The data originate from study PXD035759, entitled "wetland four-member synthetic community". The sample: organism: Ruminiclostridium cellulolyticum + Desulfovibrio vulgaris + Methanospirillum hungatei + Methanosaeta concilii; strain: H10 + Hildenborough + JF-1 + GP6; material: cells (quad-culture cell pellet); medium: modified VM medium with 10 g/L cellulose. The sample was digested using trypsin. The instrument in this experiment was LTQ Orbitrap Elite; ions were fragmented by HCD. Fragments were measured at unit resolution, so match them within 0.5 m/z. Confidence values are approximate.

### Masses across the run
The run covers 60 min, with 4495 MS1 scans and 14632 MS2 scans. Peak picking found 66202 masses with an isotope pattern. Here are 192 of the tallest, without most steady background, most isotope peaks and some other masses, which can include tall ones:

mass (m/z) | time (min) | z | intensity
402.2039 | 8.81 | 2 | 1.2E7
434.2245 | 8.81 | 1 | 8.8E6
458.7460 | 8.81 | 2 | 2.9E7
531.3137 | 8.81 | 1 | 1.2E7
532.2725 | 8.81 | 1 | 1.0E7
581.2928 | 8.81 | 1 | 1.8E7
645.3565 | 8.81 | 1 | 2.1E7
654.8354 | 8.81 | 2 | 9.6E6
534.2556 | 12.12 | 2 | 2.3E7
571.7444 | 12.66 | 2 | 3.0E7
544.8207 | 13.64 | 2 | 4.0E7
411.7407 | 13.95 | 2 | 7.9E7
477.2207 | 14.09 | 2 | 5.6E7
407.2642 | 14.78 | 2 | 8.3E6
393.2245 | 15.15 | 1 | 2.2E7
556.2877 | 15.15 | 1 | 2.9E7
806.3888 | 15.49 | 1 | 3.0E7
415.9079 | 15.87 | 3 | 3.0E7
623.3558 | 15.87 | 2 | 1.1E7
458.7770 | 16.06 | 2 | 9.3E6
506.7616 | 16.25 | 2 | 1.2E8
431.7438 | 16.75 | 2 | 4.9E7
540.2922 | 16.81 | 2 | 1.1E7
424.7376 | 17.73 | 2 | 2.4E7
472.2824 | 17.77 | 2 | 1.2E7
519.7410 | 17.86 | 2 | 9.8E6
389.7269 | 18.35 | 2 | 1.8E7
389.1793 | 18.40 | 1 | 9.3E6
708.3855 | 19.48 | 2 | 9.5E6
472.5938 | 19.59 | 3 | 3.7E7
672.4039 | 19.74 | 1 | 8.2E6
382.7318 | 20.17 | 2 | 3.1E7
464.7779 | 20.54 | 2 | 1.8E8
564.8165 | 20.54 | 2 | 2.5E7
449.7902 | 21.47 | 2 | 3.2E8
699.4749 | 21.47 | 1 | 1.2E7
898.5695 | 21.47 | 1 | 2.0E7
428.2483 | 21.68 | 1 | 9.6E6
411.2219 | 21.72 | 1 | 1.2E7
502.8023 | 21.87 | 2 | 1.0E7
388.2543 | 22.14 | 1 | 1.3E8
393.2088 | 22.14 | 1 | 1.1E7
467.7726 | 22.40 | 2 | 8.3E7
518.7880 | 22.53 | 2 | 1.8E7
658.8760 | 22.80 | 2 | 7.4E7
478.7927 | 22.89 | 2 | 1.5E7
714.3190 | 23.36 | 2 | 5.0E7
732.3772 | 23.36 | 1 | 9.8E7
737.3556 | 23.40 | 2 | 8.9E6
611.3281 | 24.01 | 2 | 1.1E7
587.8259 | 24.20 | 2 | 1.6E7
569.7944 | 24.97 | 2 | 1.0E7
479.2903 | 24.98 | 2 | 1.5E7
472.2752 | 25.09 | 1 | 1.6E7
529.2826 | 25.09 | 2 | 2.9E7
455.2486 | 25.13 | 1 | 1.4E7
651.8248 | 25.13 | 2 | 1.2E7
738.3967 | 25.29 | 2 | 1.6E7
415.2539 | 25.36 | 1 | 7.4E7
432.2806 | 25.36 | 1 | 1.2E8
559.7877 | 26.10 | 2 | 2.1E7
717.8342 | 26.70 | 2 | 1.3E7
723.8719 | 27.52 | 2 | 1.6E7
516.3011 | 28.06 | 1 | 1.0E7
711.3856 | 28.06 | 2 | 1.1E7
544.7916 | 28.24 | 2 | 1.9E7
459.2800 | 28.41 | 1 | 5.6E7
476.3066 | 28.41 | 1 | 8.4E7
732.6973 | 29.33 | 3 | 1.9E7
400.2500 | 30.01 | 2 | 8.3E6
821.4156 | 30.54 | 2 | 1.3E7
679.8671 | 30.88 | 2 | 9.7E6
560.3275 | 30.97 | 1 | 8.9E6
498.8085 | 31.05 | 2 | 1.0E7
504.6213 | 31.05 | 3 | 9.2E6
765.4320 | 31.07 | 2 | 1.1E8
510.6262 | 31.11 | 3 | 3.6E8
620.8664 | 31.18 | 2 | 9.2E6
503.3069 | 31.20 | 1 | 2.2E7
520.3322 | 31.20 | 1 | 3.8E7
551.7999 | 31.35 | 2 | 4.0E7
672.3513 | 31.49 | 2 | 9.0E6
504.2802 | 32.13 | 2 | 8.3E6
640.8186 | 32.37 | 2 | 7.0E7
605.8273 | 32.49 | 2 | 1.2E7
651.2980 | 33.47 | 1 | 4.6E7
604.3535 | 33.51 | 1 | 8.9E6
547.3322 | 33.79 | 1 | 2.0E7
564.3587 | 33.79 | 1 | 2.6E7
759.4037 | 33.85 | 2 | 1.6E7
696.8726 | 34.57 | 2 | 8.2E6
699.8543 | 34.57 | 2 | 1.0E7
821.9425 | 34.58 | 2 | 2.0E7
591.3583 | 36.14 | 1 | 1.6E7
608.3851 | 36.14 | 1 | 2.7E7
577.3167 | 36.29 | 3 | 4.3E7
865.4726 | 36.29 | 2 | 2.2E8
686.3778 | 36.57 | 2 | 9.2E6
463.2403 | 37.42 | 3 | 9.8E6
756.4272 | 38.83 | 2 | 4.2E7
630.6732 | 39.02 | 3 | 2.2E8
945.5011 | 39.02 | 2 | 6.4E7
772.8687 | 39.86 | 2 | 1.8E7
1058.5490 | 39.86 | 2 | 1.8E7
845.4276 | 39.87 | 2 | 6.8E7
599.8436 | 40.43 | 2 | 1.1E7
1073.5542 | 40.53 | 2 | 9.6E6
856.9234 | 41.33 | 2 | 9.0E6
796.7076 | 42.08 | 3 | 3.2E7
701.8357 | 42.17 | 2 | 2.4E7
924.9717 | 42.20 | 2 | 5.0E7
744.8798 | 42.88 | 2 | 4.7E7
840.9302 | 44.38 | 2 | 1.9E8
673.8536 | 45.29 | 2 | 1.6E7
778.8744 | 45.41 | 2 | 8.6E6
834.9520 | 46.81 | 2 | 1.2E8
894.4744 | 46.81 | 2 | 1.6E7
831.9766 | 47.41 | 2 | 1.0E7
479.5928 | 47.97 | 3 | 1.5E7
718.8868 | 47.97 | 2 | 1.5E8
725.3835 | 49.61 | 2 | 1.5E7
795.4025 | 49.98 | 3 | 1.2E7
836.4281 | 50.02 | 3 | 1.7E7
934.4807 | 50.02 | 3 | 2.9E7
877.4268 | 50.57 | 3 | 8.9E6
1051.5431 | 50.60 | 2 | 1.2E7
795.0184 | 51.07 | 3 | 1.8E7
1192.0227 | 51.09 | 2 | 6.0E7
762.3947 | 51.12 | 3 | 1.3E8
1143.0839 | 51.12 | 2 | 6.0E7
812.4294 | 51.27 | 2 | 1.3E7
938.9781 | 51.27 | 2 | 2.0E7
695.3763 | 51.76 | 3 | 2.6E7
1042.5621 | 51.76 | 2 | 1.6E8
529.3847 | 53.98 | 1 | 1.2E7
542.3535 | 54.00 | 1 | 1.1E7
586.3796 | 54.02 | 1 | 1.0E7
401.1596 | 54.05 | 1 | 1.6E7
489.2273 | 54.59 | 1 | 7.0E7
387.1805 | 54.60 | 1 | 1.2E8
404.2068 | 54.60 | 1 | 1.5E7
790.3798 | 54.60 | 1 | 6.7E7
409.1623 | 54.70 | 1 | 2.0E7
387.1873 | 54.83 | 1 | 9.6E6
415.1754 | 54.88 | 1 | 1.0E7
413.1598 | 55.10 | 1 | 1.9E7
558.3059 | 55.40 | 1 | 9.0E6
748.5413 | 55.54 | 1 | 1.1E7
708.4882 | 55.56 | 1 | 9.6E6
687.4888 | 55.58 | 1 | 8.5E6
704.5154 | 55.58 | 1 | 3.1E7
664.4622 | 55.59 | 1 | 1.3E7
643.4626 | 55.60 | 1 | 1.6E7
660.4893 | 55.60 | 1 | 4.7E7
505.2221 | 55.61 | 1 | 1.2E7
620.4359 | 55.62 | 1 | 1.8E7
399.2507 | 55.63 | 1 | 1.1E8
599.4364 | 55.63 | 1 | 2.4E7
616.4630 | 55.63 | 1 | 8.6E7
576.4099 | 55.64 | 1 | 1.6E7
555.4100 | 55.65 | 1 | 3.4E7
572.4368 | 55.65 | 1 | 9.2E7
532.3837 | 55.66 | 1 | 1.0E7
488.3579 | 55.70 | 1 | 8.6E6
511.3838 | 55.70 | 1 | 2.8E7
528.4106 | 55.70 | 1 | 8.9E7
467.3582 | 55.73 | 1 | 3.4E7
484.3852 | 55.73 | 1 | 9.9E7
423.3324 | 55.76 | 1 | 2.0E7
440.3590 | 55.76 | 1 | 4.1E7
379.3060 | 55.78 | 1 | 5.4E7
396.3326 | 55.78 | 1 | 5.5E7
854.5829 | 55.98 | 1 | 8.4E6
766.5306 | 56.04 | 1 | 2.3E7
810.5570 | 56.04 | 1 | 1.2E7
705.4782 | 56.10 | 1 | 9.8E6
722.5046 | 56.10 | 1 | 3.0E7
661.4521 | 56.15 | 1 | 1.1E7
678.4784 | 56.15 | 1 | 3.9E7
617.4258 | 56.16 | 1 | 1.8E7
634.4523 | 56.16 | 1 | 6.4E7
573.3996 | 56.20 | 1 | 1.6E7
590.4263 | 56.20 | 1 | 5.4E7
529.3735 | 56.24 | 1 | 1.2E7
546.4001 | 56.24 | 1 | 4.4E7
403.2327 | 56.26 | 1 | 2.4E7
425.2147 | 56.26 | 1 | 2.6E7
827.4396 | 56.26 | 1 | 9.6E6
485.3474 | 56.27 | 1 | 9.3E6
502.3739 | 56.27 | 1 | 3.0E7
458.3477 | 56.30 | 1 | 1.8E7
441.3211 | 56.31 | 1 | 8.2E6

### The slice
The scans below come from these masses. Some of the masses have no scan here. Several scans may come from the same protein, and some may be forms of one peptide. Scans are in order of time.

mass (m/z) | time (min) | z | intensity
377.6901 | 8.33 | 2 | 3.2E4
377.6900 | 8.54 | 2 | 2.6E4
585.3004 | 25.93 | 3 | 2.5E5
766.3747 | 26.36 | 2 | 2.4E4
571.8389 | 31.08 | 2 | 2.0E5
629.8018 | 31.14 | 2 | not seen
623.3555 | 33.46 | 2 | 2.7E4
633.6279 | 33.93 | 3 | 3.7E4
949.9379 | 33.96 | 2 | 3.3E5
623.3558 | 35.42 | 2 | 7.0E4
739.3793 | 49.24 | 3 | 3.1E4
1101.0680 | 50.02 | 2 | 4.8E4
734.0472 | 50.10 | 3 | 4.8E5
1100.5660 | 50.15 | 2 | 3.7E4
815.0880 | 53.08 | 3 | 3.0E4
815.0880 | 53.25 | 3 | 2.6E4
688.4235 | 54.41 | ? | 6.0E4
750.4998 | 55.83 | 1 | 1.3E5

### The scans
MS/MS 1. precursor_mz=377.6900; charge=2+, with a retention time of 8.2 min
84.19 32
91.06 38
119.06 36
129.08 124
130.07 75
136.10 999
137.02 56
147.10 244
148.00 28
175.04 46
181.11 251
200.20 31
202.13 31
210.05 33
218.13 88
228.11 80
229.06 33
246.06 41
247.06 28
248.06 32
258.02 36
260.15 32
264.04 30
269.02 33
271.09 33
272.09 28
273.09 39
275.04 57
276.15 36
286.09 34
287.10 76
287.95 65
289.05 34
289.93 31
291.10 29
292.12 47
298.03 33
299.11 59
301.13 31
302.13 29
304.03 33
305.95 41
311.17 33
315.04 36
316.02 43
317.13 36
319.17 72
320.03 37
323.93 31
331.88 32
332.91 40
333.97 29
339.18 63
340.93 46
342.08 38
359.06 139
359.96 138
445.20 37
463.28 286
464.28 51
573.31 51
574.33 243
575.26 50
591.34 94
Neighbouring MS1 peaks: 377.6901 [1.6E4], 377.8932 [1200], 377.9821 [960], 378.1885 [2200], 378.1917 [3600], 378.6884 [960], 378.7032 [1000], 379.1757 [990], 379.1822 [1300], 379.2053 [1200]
Sequence: YQGSTAK
Reliability: very strong, 99%
Assigned peaks: 463.28 is y5, 147.10 is y1, 574.33 is y6-NH3, 129.08 is y1-H2O, 591.34 is y6, 218.13 is y2, 319.17 is y3, 275.04 is b2-NH3, 573.31 is y6-H2O, 464.28 is y5 isotope, 575.26 is y6-NH3 isotope, 292.12 is b2, 445.20 is y5-H2O, 301.13 is y3-H2O

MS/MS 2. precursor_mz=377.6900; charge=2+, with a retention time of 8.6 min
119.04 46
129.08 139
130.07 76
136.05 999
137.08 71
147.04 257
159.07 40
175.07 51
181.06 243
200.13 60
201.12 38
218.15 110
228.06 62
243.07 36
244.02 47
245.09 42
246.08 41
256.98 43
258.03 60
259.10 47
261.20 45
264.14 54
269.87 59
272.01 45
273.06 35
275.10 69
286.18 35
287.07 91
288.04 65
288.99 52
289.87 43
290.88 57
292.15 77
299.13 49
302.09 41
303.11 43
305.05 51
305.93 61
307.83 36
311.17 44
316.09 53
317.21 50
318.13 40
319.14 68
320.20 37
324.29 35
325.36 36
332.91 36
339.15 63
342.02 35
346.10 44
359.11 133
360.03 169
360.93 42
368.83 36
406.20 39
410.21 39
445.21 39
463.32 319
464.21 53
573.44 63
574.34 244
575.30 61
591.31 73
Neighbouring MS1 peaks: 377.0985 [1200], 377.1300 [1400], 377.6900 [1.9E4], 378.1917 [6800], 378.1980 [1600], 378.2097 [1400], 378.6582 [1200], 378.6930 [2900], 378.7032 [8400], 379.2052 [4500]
The same precursor as scan 1 and at about the same time. The peaks in common include that scan's b2, y1, y2, y3 and y5.
Sequence: YQGSTAK
Reliability: very strong, 99%
Assigned peaks: 463.32 is y5, 147.04 is y1, 574.34 is y6-NH3, 129.08 is y1-H2O, 218.15 is y2, 287.07 is y6-H2O 2+, 292.15 is b2, 275.10 is b2-NH3, 319.14 is y3, 575.30 is y6-NH3 isotope, 200.13 is y2-H2O, 264.14 is a2, 464.21 is y5 isotope, 445.21 is y5-H2O, 406.20 is y4

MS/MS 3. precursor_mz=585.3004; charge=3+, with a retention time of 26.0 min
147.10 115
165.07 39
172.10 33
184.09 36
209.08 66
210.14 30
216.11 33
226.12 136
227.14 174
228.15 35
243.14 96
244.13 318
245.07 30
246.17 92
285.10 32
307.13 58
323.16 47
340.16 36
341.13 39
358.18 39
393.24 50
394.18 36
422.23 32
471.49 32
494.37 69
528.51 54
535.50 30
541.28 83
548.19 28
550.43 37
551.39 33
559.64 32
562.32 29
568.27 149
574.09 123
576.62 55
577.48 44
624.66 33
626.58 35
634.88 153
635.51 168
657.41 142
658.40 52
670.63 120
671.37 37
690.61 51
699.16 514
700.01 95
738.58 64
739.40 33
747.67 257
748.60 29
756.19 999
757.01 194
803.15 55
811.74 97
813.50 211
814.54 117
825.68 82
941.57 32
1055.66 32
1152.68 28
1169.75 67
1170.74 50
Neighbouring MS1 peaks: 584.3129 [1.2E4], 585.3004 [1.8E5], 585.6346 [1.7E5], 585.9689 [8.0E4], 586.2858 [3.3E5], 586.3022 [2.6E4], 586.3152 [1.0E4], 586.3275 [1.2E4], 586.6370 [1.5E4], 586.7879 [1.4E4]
Sequence: DQNGAVNNKGVYTFVK
Reliability: very strong, 99%
Assigned peaks: 756.19 is y14 2+, 699.16 is y13 2+, 244.13 is b2, 813.50 is y7, 227.14 is b2-NH3, 634.88 is y11 2+, 568.27 is b6-NH3, 657.41 is y5, 226.12 is b2-H2O, 670.63 is y12 2+, 814.54 is y7 isotope, 147.10 is y1, 246.17 is y2, 494.37 is y4, 1169.75 is y10, 528.51 is y9 2+, 658.40 is y5 isotope, 1170.74 is y10 isotope, 393.24 is y3, 341.13 is b3-NH3, 358.18 is b3, 671.37 is a7, 340.16 is b3-H2O, 216.11 is a2, 1055.66 is y9, 1152.68 is y10-NH3

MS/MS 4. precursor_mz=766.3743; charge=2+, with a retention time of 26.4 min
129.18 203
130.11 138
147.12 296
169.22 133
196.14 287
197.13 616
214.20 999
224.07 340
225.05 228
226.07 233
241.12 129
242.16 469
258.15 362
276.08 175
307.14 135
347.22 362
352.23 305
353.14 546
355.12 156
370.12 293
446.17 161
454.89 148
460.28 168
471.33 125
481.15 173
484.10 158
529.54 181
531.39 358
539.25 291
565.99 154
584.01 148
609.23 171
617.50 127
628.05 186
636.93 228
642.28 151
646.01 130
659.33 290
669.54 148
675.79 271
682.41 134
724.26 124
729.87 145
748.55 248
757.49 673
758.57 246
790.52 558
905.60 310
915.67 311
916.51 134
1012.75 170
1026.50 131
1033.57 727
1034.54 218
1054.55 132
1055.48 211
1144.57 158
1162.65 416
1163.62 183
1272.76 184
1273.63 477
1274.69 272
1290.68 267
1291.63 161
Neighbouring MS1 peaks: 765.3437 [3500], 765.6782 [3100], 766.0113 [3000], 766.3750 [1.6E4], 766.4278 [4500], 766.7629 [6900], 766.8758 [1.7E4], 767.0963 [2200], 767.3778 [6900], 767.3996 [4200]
Sequence: QIQEGADMQALAEK
Reliability: very strong, 99%
Assigned peaks: 214.20 is a2, 1033.57 is y10, 757.49 is prec-H2O 2+, 790.52 is y7, 1273.63 is y12-NH3, 242.16 is b2, 1162.65 is y11, 347.22 is y3, 531.39 is y5, 905.60 is y8, 352.23 is b3-H2O, 147.12 is y1, 370.12 is b3, 539.25 is b5-NH3, 659.33 is y6, 1274.69 is y12-NH3 isotope, 1290.68 is y12, 1034.54 is y10 isotope, 1055.48 is b10-NH3, 129.18 is y1-H2O, 1163.62 is y11 isotope, 276.08 is y2, 460.28 is y4, 1291.63 is y12 isotope, 1144.57 is y11-H2O, 1054.55 is b10-H2O, 646.01 is y12 2+, 471.33 is a4

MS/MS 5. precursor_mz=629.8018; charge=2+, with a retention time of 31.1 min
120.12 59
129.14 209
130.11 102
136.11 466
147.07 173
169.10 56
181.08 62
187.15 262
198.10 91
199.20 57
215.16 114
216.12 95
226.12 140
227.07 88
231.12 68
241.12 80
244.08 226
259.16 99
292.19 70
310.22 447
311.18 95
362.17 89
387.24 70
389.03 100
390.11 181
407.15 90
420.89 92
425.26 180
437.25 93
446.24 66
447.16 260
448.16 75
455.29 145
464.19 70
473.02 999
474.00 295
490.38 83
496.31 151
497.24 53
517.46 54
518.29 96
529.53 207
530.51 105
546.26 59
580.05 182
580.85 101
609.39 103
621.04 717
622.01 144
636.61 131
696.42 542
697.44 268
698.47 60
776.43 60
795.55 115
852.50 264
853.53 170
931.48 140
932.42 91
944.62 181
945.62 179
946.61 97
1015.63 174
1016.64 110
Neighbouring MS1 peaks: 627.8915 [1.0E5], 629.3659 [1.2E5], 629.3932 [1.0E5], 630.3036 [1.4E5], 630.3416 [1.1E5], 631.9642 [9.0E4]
Sequence: QDYGVSLADYK
Reliability: very strong, 99%
Assigned peaks: 621.04 is prec-H2O 2+, 696.42 is y6, 136.11 is immonium Y, 310.22 is y2, 697.44 is y6 isotope, 852.50 is y8, 447.16 is b4-NH3, 244.08 is b2, 129.14 is y1-H2O, 390.11 is b3-NH3, 425.26 is y3, 1015.63 is y9, 147.07 is y1, 853.53 is y8 isotope, 496.31 is y4, 931.48 is b9-H2O, 226.12 is b2-H2O, 795.55 is y7, 1016.64 is y9 isotope, 609.39 is y5, 407.15 is b3, 448.16 is b4-NH3 isotope, 464.19 is b4, 292.19 is y2-H2O, 446.24 is b4-H2O, 546.26 is b5-NH3, 497.24 is y4 isotope

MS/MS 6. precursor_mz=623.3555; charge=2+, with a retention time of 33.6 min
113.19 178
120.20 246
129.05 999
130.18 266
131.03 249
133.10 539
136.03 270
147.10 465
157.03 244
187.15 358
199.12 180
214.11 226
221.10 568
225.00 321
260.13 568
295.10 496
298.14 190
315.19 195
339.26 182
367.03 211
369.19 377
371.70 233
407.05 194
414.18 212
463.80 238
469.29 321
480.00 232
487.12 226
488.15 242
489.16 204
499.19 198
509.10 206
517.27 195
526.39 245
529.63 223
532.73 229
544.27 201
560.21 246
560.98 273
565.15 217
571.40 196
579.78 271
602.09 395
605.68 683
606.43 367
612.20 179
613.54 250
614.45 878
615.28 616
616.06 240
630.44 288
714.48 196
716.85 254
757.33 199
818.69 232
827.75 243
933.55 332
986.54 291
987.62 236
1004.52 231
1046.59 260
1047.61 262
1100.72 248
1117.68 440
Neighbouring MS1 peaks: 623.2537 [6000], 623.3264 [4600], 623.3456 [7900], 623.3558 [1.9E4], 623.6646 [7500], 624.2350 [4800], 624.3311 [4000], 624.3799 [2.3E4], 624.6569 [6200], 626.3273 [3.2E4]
Sequence: KATLDSIQEIK
Reliability: very strong, 98%
Assigned peaks: 129.05 is y1-H2O, 614.45 is prec-H2O 2+, 260.13 is y2, 147.10 is y1, 1117.68 is y10, 986.54 is b9, 630.44 is y5, 1046.59 is y9, 414.18 is b4, 517.27 is y4

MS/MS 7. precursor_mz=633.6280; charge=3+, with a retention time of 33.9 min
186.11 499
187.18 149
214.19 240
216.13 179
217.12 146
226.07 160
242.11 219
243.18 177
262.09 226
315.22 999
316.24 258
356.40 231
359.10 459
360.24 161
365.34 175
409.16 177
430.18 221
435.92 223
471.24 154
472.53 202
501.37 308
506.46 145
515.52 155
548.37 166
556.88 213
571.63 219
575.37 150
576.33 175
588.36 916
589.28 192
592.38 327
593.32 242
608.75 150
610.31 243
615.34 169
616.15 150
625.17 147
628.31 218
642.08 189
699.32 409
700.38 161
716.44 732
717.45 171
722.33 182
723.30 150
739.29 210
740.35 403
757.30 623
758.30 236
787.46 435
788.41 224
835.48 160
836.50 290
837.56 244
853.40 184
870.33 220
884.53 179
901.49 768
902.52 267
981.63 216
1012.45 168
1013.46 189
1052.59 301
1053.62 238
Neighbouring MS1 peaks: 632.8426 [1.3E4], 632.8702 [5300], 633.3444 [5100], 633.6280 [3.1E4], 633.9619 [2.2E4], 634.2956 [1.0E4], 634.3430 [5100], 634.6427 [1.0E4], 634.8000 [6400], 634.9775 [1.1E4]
Sequence: FNM[Oxidation]NSFLQNAQSADPAK
Reliability: very strong, 99%
Assigned peaks: 315.22 is y3, 588.36 is y6, 901.49 is y9, 716.44 is y7, 757.30 is b6, 787.46 is y8, 740.35 is b6-NH3, 592.38 is b10 2+, 501.37 is y5, 902.52 is y9 isotope, 610.31 is b5, 758.30 is b6 isotope, 262.09 is b2, 788.41 is y8 isotope, 430.18 is y4, 556.88 is b9 2+, 739.29 is b6-H2O, 589.28 is y6 isotope, 853.40 is b7-NH3, 409.16 is b3, 717.45 is y7 isotope, 515.52 is y10 2+

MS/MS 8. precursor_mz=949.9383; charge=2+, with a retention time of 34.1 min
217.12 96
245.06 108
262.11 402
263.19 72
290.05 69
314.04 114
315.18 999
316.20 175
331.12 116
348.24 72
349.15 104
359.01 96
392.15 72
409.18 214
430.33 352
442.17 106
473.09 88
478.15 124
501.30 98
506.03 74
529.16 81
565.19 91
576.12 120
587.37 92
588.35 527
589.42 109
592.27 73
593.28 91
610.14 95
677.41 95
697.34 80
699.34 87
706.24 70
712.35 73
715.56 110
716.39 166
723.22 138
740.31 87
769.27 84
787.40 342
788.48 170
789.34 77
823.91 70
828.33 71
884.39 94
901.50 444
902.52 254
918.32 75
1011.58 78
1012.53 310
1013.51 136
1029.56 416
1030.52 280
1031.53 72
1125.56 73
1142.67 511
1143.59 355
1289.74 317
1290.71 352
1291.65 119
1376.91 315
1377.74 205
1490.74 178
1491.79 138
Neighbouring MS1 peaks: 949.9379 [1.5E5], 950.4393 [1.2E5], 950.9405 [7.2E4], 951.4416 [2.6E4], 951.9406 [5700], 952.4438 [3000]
The same neutral mass as scan 7, in a different charge state and at about the same time. The peaks in common include that scan's b5, y3, y4, y5, y6, y7, y8 and y9.
Sequence: FNM[Oxidation]NSFLQNAQSADPAK
Reliability: very strong, 99%
Assigned peaks: 315.18 is y3, 588.35 is y6, 1142.67 is y11, 901.50 is y9, 1029.56 is y10, 262.11 is b2, 1143.59 is y11 isotope, 430.33 is y4, 787.40 is y8, 1289.74 is y12, 1376.91 is y13, 1012.53 is y10-NH3, 1030.52 is y10 isotope, 902.52 is y9 isotope, 409.18 is b3, 1377.74 is y13 isotope, 1490.74 is y14, 788.48 is y8 isotope, 716.39 is y7, 1491.79 is y14 isotope, 1013.51 is y10-NH3 isotope, 589.42 is y6 isotope, 245.06 is b2-NH3, 501.30 is y5, 610.14 is b5, 884.39 is y9-NH3, 593.28 is b5-NH3, 740.31 is b6-NH3, 699.34 is y7-NH3, 1011.58 is y10-H2O, 1125.56 is y11-NH3, 592.27 is b5-H2O, 392.15 is b3-NH3

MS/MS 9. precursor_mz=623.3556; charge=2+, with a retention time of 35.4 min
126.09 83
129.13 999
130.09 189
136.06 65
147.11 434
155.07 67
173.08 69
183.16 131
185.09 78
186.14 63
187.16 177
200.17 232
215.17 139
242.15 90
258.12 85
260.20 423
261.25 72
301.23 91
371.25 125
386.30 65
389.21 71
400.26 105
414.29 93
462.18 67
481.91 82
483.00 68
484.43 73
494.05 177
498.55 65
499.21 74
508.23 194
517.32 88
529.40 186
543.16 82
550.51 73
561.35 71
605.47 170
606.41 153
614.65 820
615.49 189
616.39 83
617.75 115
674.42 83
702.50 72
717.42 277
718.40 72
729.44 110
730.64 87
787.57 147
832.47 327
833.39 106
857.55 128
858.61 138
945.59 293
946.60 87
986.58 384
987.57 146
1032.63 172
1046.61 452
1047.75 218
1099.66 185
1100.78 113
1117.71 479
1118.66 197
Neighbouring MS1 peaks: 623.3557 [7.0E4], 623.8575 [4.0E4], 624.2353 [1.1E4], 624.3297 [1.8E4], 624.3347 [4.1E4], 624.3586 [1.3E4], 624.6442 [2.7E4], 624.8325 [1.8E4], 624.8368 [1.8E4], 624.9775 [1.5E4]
Same precursor as scan 6, but 2 min later. The peaks in common include that scan's b4, b9, y1, y2, y4, y9 and y10.
Sequence: KATLDSIQEIK
Reliability: very strong, 99%
Assigned peaks: 129.13 is y1-H2O, 614.65 is prec-H2O 2+, 1117.71 is y10, 1046.61 is y9, 147.11 is y1, 260.20 is y2, 986.58 is b9, 832.47 is y7, 945.59 is y8, 717.42 is y6, 200.17 is b2, 1047.75 is y9 isotope, 1118.66 is y10 isotope, 529.40 is b5, 1099.66 is b10, 987.57 is b9 isotope, 183.16 is b2-NH3, 857.55 is b8, 371.25 is y3-H2O, 1100.78 is b10 isotope, 729.44 is b7, 833.39 is y7 isotope, 414.29 is b4, 301.23 is b3, 242.15 is y2-H2O, 517.32 is y4, 946.60 is y8 isotope, 499.21 is y4-H2O, 718.40 is y6 isotope, 389.21 is y3, 386.30 is a4

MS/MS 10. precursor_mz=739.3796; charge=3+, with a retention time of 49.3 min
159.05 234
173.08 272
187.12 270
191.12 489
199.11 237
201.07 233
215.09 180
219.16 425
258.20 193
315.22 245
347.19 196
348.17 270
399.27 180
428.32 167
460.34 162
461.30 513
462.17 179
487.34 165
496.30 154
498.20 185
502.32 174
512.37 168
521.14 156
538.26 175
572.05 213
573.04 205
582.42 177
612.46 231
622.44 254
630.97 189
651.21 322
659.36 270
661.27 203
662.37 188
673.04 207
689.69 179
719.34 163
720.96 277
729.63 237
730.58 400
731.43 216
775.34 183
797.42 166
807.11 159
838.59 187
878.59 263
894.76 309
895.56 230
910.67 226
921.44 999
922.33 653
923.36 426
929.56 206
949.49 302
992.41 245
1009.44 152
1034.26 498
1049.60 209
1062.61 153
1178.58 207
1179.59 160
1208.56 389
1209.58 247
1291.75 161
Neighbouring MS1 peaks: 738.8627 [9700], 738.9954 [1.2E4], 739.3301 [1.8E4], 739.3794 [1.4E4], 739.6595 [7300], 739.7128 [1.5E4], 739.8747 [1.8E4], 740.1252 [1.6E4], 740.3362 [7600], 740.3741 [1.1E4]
Compared with scan 4, this peptide measures about 684.38 Da heavier. Shared peaks include scan 4's y3, y4 and y6.
Sequence: AENLLKQIQEGADM[Oxidation]QALAEK
Reliability: very strong, 99%
Assigned peaks: 921.44 is y8, 922.33 is y8 isotope, 461.30 is y8 2+, 894.76 is y16 2+, 173.08 is a2, 659.36 is y6, 992.41 is y9, 315.22 is b3, 201.07 is b2, 910.67 is b8, 1049.60 is y10, 1178.58 is y11, 347.19 is y3, 258.20 is y2-H2O, 838.59 is y15 2+, 399.27 is b7 2+, 428.32 is b4, 797.42 is b7, 460.34 is y4, 1179.59 is y11 isotope

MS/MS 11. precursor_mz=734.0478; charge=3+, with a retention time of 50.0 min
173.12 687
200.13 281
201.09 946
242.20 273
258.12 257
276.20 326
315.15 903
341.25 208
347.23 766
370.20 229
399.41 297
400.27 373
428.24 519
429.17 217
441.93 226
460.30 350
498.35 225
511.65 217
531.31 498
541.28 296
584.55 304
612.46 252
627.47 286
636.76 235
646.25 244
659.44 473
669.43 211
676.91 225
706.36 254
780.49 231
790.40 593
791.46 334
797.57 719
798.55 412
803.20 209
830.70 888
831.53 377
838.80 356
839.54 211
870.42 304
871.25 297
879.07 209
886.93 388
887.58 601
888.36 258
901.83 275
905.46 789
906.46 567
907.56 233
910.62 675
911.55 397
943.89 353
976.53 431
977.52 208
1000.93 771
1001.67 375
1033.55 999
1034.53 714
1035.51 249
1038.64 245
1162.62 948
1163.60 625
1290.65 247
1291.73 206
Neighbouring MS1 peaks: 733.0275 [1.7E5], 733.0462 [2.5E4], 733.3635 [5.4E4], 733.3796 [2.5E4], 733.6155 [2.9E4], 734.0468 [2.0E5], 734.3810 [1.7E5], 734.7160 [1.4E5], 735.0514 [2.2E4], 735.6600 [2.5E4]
Relative to scan 10, the neutral mass is about 16.00 Da lighter. Recurring here: that scan's b3, b4, b7, b7 2+, b8, y3, y4 and y6. Moved by the same mass, divided by the ion's charge: scan 10's y8 to 905.46, y9 to 976.53, y10 to 1033.55, y11 to 1162.62, y15 2+ to 830.70.
Sequence: AENLLKQIQEGADMQALAEK
Reliability: very strong, 99%
Assigned peaks: 1033.55 is y10, 1162.62 is y11, 201.09 is b2, 315.15 is b3, 830.70 is y15 2+, 905.46 is y8, 1000.93 is y18 2+, 347.23 is y3, 797.57 is b7, 1034.53 is y10 isotope, 173.12 is a2, 910.62 is b8, 1163.60 is y11 isotope, 790.40 is y7, 906.46 is y8 isotope, 428.24 is b4, 531.31 is y5, 659.44 is y6, 976.53 is y9, 798.55 is b7 isotope, 911.55 is b8 isotope, 886.93 is y16 2+, 943.89 is y17 2+, 460.30 is y4, 791.46 is y7 isotope, 276.20 is y2, 584.55 is b10 2+, 399.41 is b7 2+, 541.28 is b5, 258.12 is y2-H2O, 706.36 is b13 2+, 1290.65 is y12, 1038.64 is b9, 646.25 is y12 2+, 780.49 is b7-NH3, 669.43 is b6, 977.52 is y9 isotope, 1291.73 is y12 isotope

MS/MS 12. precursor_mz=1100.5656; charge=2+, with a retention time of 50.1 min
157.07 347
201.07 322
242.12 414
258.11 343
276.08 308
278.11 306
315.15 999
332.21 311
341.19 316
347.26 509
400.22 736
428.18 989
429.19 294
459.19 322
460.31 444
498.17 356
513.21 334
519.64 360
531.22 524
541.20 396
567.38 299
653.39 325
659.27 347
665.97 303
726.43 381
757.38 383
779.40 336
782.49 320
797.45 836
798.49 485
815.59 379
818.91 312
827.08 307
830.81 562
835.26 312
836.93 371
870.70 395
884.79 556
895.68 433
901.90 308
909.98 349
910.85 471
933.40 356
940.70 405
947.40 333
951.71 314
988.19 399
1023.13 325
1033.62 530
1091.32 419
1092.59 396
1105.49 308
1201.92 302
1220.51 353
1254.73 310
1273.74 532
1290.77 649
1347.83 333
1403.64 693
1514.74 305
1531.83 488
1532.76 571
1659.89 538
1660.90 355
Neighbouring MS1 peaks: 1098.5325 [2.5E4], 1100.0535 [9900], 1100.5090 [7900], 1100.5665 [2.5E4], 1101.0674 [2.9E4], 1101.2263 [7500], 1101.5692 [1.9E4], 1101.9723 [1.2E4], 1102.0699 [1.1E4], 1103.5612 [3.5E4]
The same neutral mass as scan 11, at another charge and at about the same time. The peaks in common include that scan's b7, y2, y3, y4, y5, y6, y10 and y12.
Sequence: AENLLKQIQEGADMQALAEK
Reliability: very strong, 99%
Assigned peaks: 315.15 is b3, 428.18 is b4, 797.45 is b7, 1403.64 is y13, 1290.77 is y12, 1532.76 is y14 isotope, 1659.89 is y15, 1033.62 is y10, 531.22 is y5, 347.26 is y3, 1531.83 is y14, 798.49 is b7 isotope, 460.31 is y4, 1091.32 is prec-H2O 2+, 541.20 is b5, 1660.90 is y15 isotope, 659.27 is y6, 779.40 is b7-H2O, 201.07 is b2, 276.08 is y2, 429.19 is b4 isotope

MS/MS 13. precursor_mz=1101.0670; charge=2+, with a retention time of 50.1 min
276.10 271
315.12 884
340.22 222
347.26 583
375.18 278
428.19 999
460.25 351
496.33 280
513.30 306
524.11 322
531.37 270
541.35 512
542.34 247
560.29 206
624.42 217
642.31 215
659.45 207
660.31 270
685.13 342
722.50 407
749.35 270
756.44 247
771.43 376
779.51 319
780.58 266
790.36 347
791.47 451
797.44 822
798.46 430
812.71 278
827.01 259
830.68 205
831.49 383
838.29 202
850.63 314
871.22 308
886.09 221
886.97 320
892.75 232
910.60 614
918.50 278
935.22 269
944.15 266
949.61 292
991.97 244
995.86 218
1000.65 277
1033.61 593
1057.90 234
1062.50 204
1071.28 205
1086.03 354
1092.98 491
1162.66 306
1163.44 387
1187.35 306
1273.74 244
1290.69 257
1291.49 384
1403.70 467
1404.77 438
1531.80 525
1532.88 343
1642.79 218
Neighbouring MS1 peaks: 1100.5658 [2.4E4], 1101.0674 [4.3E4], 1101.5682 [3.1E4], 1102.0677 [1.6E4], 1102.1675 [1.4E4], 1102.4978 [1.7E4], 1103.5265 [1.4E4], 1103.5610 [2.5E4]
Sequence: AENLLKQIQEGADMQALAEK as its M+1 isotope
Reliability: very strong, 99%
Assigned peaks: 428.19 is b4, 315.12 is b3, 797.44 is b7, 910.60 is b8, 1033.61 is y10, 347.26 is y3, 1531.80 is y14, 541.35 is b5, 1403.70 is y13, 1404.77 is y13 isotope, 798.46 is b7 isotope, 771.43 is b14 2+, 460.25 is y4, 790.36 is y7, 1532.88 is y14 isotope, 886.97 is y16 2+, 779.51 is b7-H2O, 1162.66 is y11, 513.30 is a5 or y5-H2O, 1000.65 is y18 2+, 276.10 is y2, 531.37 is y5, 1290.69 is y12, 542.34 is b5 isotope, 1642.79 is y15-NH3, 642.31 is y6-NH3, 659.45 is y6, 830.68 is y15 2+

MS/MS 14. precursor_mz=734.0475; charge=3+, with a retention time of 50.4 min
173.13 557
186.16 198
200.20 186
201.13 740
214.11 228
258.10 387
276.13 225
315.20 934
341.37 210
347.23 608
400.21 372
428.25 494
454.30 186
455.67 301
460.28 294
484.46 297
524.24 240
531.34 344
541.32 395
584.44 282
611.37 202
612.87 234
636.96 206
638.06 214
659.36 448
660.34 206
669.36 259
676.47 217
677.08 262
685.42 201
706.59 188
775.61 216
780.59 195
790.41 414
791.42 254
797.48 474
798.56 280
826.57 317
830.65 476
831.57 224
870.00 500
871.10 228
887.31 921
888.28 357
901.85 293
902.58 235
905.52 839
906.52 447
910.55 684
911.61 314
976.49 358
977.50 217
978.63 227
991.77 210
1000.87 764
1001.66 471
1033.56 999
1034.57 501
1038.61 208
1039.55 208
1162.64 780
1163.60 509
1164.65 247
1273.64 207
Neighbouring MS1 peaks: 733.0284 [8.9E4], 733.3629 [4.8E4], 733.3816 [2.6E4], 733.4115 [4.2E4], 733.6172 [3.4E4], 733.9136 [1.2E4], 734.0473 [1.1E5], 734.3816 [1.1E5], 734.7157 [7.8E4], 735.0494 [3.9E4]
Same precursor as scan 11 and at about the same time. Recurring here: scan 11's y7, y8, y9, y10, y11, y15 2+, y16 2+ and y18 2+.
Sequence: AENLLKQIQEGADMQALAEK
Reliability: very strong, 99%
Assigned peaks: 1033.56 is y10, 315.20 is b3, 887.31 is y16 2+, 905.52 is y8, 1162.64 is y11, 1000.87 is y18 2+, 201.13 is b2, 910.55 is b8, 347.23 is y3, 173.13 is a2, 1163.60 is y11 isotope, 1034.57 is y10 isotope, 428.25 is b4, 830.65 is y15 2+, 797.48 is b7, 659.36 is y6, 906.52 is y8 isotope, 790.41 is y7, 541.32 is b5, 976.49 is y9, 531.34 is y5, 826.57 is b15-H2O 2+, 911.61 is b8 isotope, 460.28 is y4, 584.44 is b10 2+, 798.56 is b7 isotope, 669.36 is b6, 791.42 is y7 isotope, 524.24 is b5-NH3, 612.87 is b11 2+, 276.13 is y2, 977.50 is y9 isotope, 991.77 is y18-H2O 2+, 1038.61 is b9, 1273.64 is y12-NH3, 660.34 is y6 isotope, 636.96 is y12-H2O 2+

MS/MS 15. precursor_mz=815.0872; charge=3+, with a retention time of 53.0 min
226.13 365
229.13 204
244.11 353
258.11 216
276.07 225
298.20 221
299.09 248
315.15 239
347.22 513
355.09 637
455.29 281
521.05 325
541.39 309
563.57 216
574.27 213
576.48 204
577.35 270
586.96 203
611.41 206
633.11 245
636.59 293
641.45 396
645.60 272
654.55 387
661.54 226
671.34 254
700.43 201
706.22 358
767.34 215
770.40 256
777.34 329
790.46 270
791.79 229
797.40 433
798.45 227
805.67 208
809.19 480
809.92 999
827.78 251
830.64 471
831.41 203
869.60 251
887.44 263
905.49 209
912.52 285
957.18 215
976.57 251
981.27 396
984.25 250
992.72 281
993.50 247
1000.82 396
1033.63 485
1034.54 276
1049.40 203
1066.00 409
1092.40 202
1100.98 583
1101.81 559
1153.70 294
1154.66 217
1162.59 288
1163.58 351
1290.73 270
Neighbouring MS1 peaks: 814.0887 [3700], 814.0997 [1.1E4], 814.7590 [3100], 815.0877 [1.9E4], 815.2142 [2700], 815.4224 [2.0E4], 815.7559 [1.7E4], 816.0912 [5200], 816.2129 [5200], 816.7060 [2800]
Relative to scan 11, this peptide measures about 243.12 Da heavier. Recurring here: scan 11's y7, y8, y9, y10, y11, y12, y15 2+ and y18 2+. Shifted by that mass, divided by the ion's charge: that scan's b4 to 671.34 (b6 here), b6 to 912.52 (b8 here), b7 2+ to 521.05 (b9 2+ here), b8 to 1153.70 (b10 here), b10 2+ to 706.22 (b12 2+ here).
Sequence: DKAENLLKQIQEGADMQALAEK
Reliability: very strong, 99%
Assigned peaks: 1100.98 is y20 2+, 347.22 is y3, 1033.63 is y10, 809.19 is prec-H2O 3+, 830.64 is y15 2+, 641.45 is b11 2+, 1000.82 is y18 2+, 226.13 is b2-H2O, 706.22 is b12 2+, 244.11 is b2, 521.05 is b9 2+, 1153.70 is b10, 1162.59 is y11, 912.52 is b8, 992.72 is b18 2+, 1034.54 is y10 isotope, 790.46 is y7, 577.35 is b10 2+, 1290.73 is y12, 887.44 is y8-H2O or y16 2+, 770.40 is b14 2+, 671.34 is b6, 827.78 is b15 2+, 976.57 is y9, 315.15 is b3, 276.07 is y2, 298.20 is b3-NH3, 1154.66 is b10 isotope, 767.34 is b7-NH3, 957.18 is b17 2+, 905.49 is y8, 1049.40 is b19 2+

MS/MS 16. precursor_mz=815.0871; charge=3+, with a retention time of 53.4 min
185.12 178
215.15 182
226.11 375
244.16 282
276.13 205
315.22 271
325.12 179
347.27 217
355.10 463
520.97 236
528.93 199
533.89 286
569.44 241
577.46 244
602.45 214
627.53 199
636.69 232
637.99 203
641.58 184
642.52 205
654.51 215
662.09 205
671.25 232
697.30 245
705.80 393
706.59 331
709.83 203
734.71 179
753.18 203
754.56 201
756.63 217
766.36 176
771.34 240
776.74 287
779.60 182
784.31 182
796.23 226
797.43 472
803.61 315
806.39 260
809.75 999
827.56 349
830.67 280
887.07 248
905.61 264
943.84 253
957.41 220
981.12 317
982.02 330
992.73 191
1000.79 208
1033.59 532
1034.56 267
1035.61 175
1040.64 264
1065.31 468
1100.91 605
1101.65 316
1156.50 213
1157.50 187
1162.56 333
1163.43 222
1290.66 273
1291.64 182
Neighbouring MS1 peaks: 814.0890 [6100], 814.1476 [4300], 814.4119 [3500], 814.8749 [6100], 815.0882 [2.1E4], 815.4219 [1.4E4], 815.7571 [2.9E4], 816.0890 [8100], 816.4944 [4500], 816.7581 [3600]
Same precursor as scan 15 and at about the same time. Shared peaks include scan 15's y3, y8, y10, y11, y12, y15 2+, y18 2+ and y20 2+.
Sequence: DKAENLLKQIQEGADMQALAEK
Reliability: very strong, 99%
Assigned peaks: 1100.91 is y20 2+, 1033.59 is y10, 1065.31 is y19 2+, 705.80 is b12 2+, 226.11 is b2-H2O, 827.56 is b15 2+, 1162.56 is y11, 244.16 is b2, 830.67 is y15 2+, 1290.66 is y12, 315.22 is b3, 1034.56 is y10 isotope, 905.61 is y8, 1040.64 is b9, 943.84 is y17 2+, 887.07 is y16 2+, 577.46 is b10 2+, 520.97 is b9 2+, 671.25 is b6, 1163.43 is y11 isotope, 347.27 is y3, 1000.79 is y18 2+, 276.13 is y2, 992.73 is b18 2+, 641.58 is b11 2+, 1291.64 is y12 isotope, 734.71 is b13 2+, 766.36 is y14 2+ or b7-H2O

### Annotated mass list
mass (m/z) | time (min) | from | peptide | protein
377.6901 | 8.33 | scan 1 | YQGSTAK | peptidylprolyl isomerase (B8I055)
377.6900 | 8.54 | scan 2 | YQGSTAK | peptidylprolyl isomerase (B8I055)
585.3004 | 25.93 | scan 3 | DQNGAVNNKGVYTFVK | peptidylprolyl isomerase (B8I055)
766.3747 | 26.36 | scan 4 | QIQEGADMQALAEK | peptidylprolyl isomerase (B8I055)
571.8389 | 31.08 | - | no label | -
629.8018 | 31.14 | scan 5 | QDYGVSLADYK | peptidylprolyl isomerase (B8I055)
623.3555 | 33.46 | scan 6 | KATLDSIQEIK | peptidylprolyl isomerase (B8I055)
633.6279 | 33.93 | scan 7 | FNM[Oxidation]NSFLQNAQSADPAK | peptidylprolyl isomerase (B8I055)
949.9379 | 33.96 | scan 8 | FNM[Oxidation]NSFLQNAQSADPAK | peptidylprolyl isomerase (B8I055)
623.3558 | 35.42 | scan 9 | KATLDSIQEIK | peptidylprolyl isomerase (B8I055)
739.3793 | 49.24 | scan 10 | AENLLKQIQEGADM[Oxidation]QALAEK | peptidylprolyl isomerase (B8I055)
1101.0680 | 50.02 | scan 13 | AENLLKQIQEGADMQALAEK as its M+1 isotope | peptidylprolyl isomerase (B8I055)
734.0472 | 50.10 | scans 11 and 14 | AENLLKQIQEGADMQALAEK | peptidylprolyl isomerase (B8I055)
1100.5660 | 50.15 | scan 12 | AENLLKQIQEGADMQALAEK | peptidylprolyl isomerase (B8I055)
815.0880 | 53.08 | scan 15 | DKAENLLKQIQEGADMQALAEK | peptidylprolyl isomerase (B8I055)
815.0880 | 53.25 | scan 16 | DKAENLLKQIQEGADMQALAEK | peptidylprolyl isomerase (B8I055)
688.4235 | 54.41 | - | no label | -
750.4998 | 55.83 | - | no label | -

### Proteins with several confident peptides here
- Scans 1, 2, 3, 4, 5, 6, 7, 8, 9, 10, 11, 12, 13, 14, 15 and 16: 8 peptides of peptidylprolyl isomerase (Ccel_3089, B8I055). These scans cover residues 61-77, 84-90, 95-105, 150-160, 229-250 and 256-271 of its 363 residues.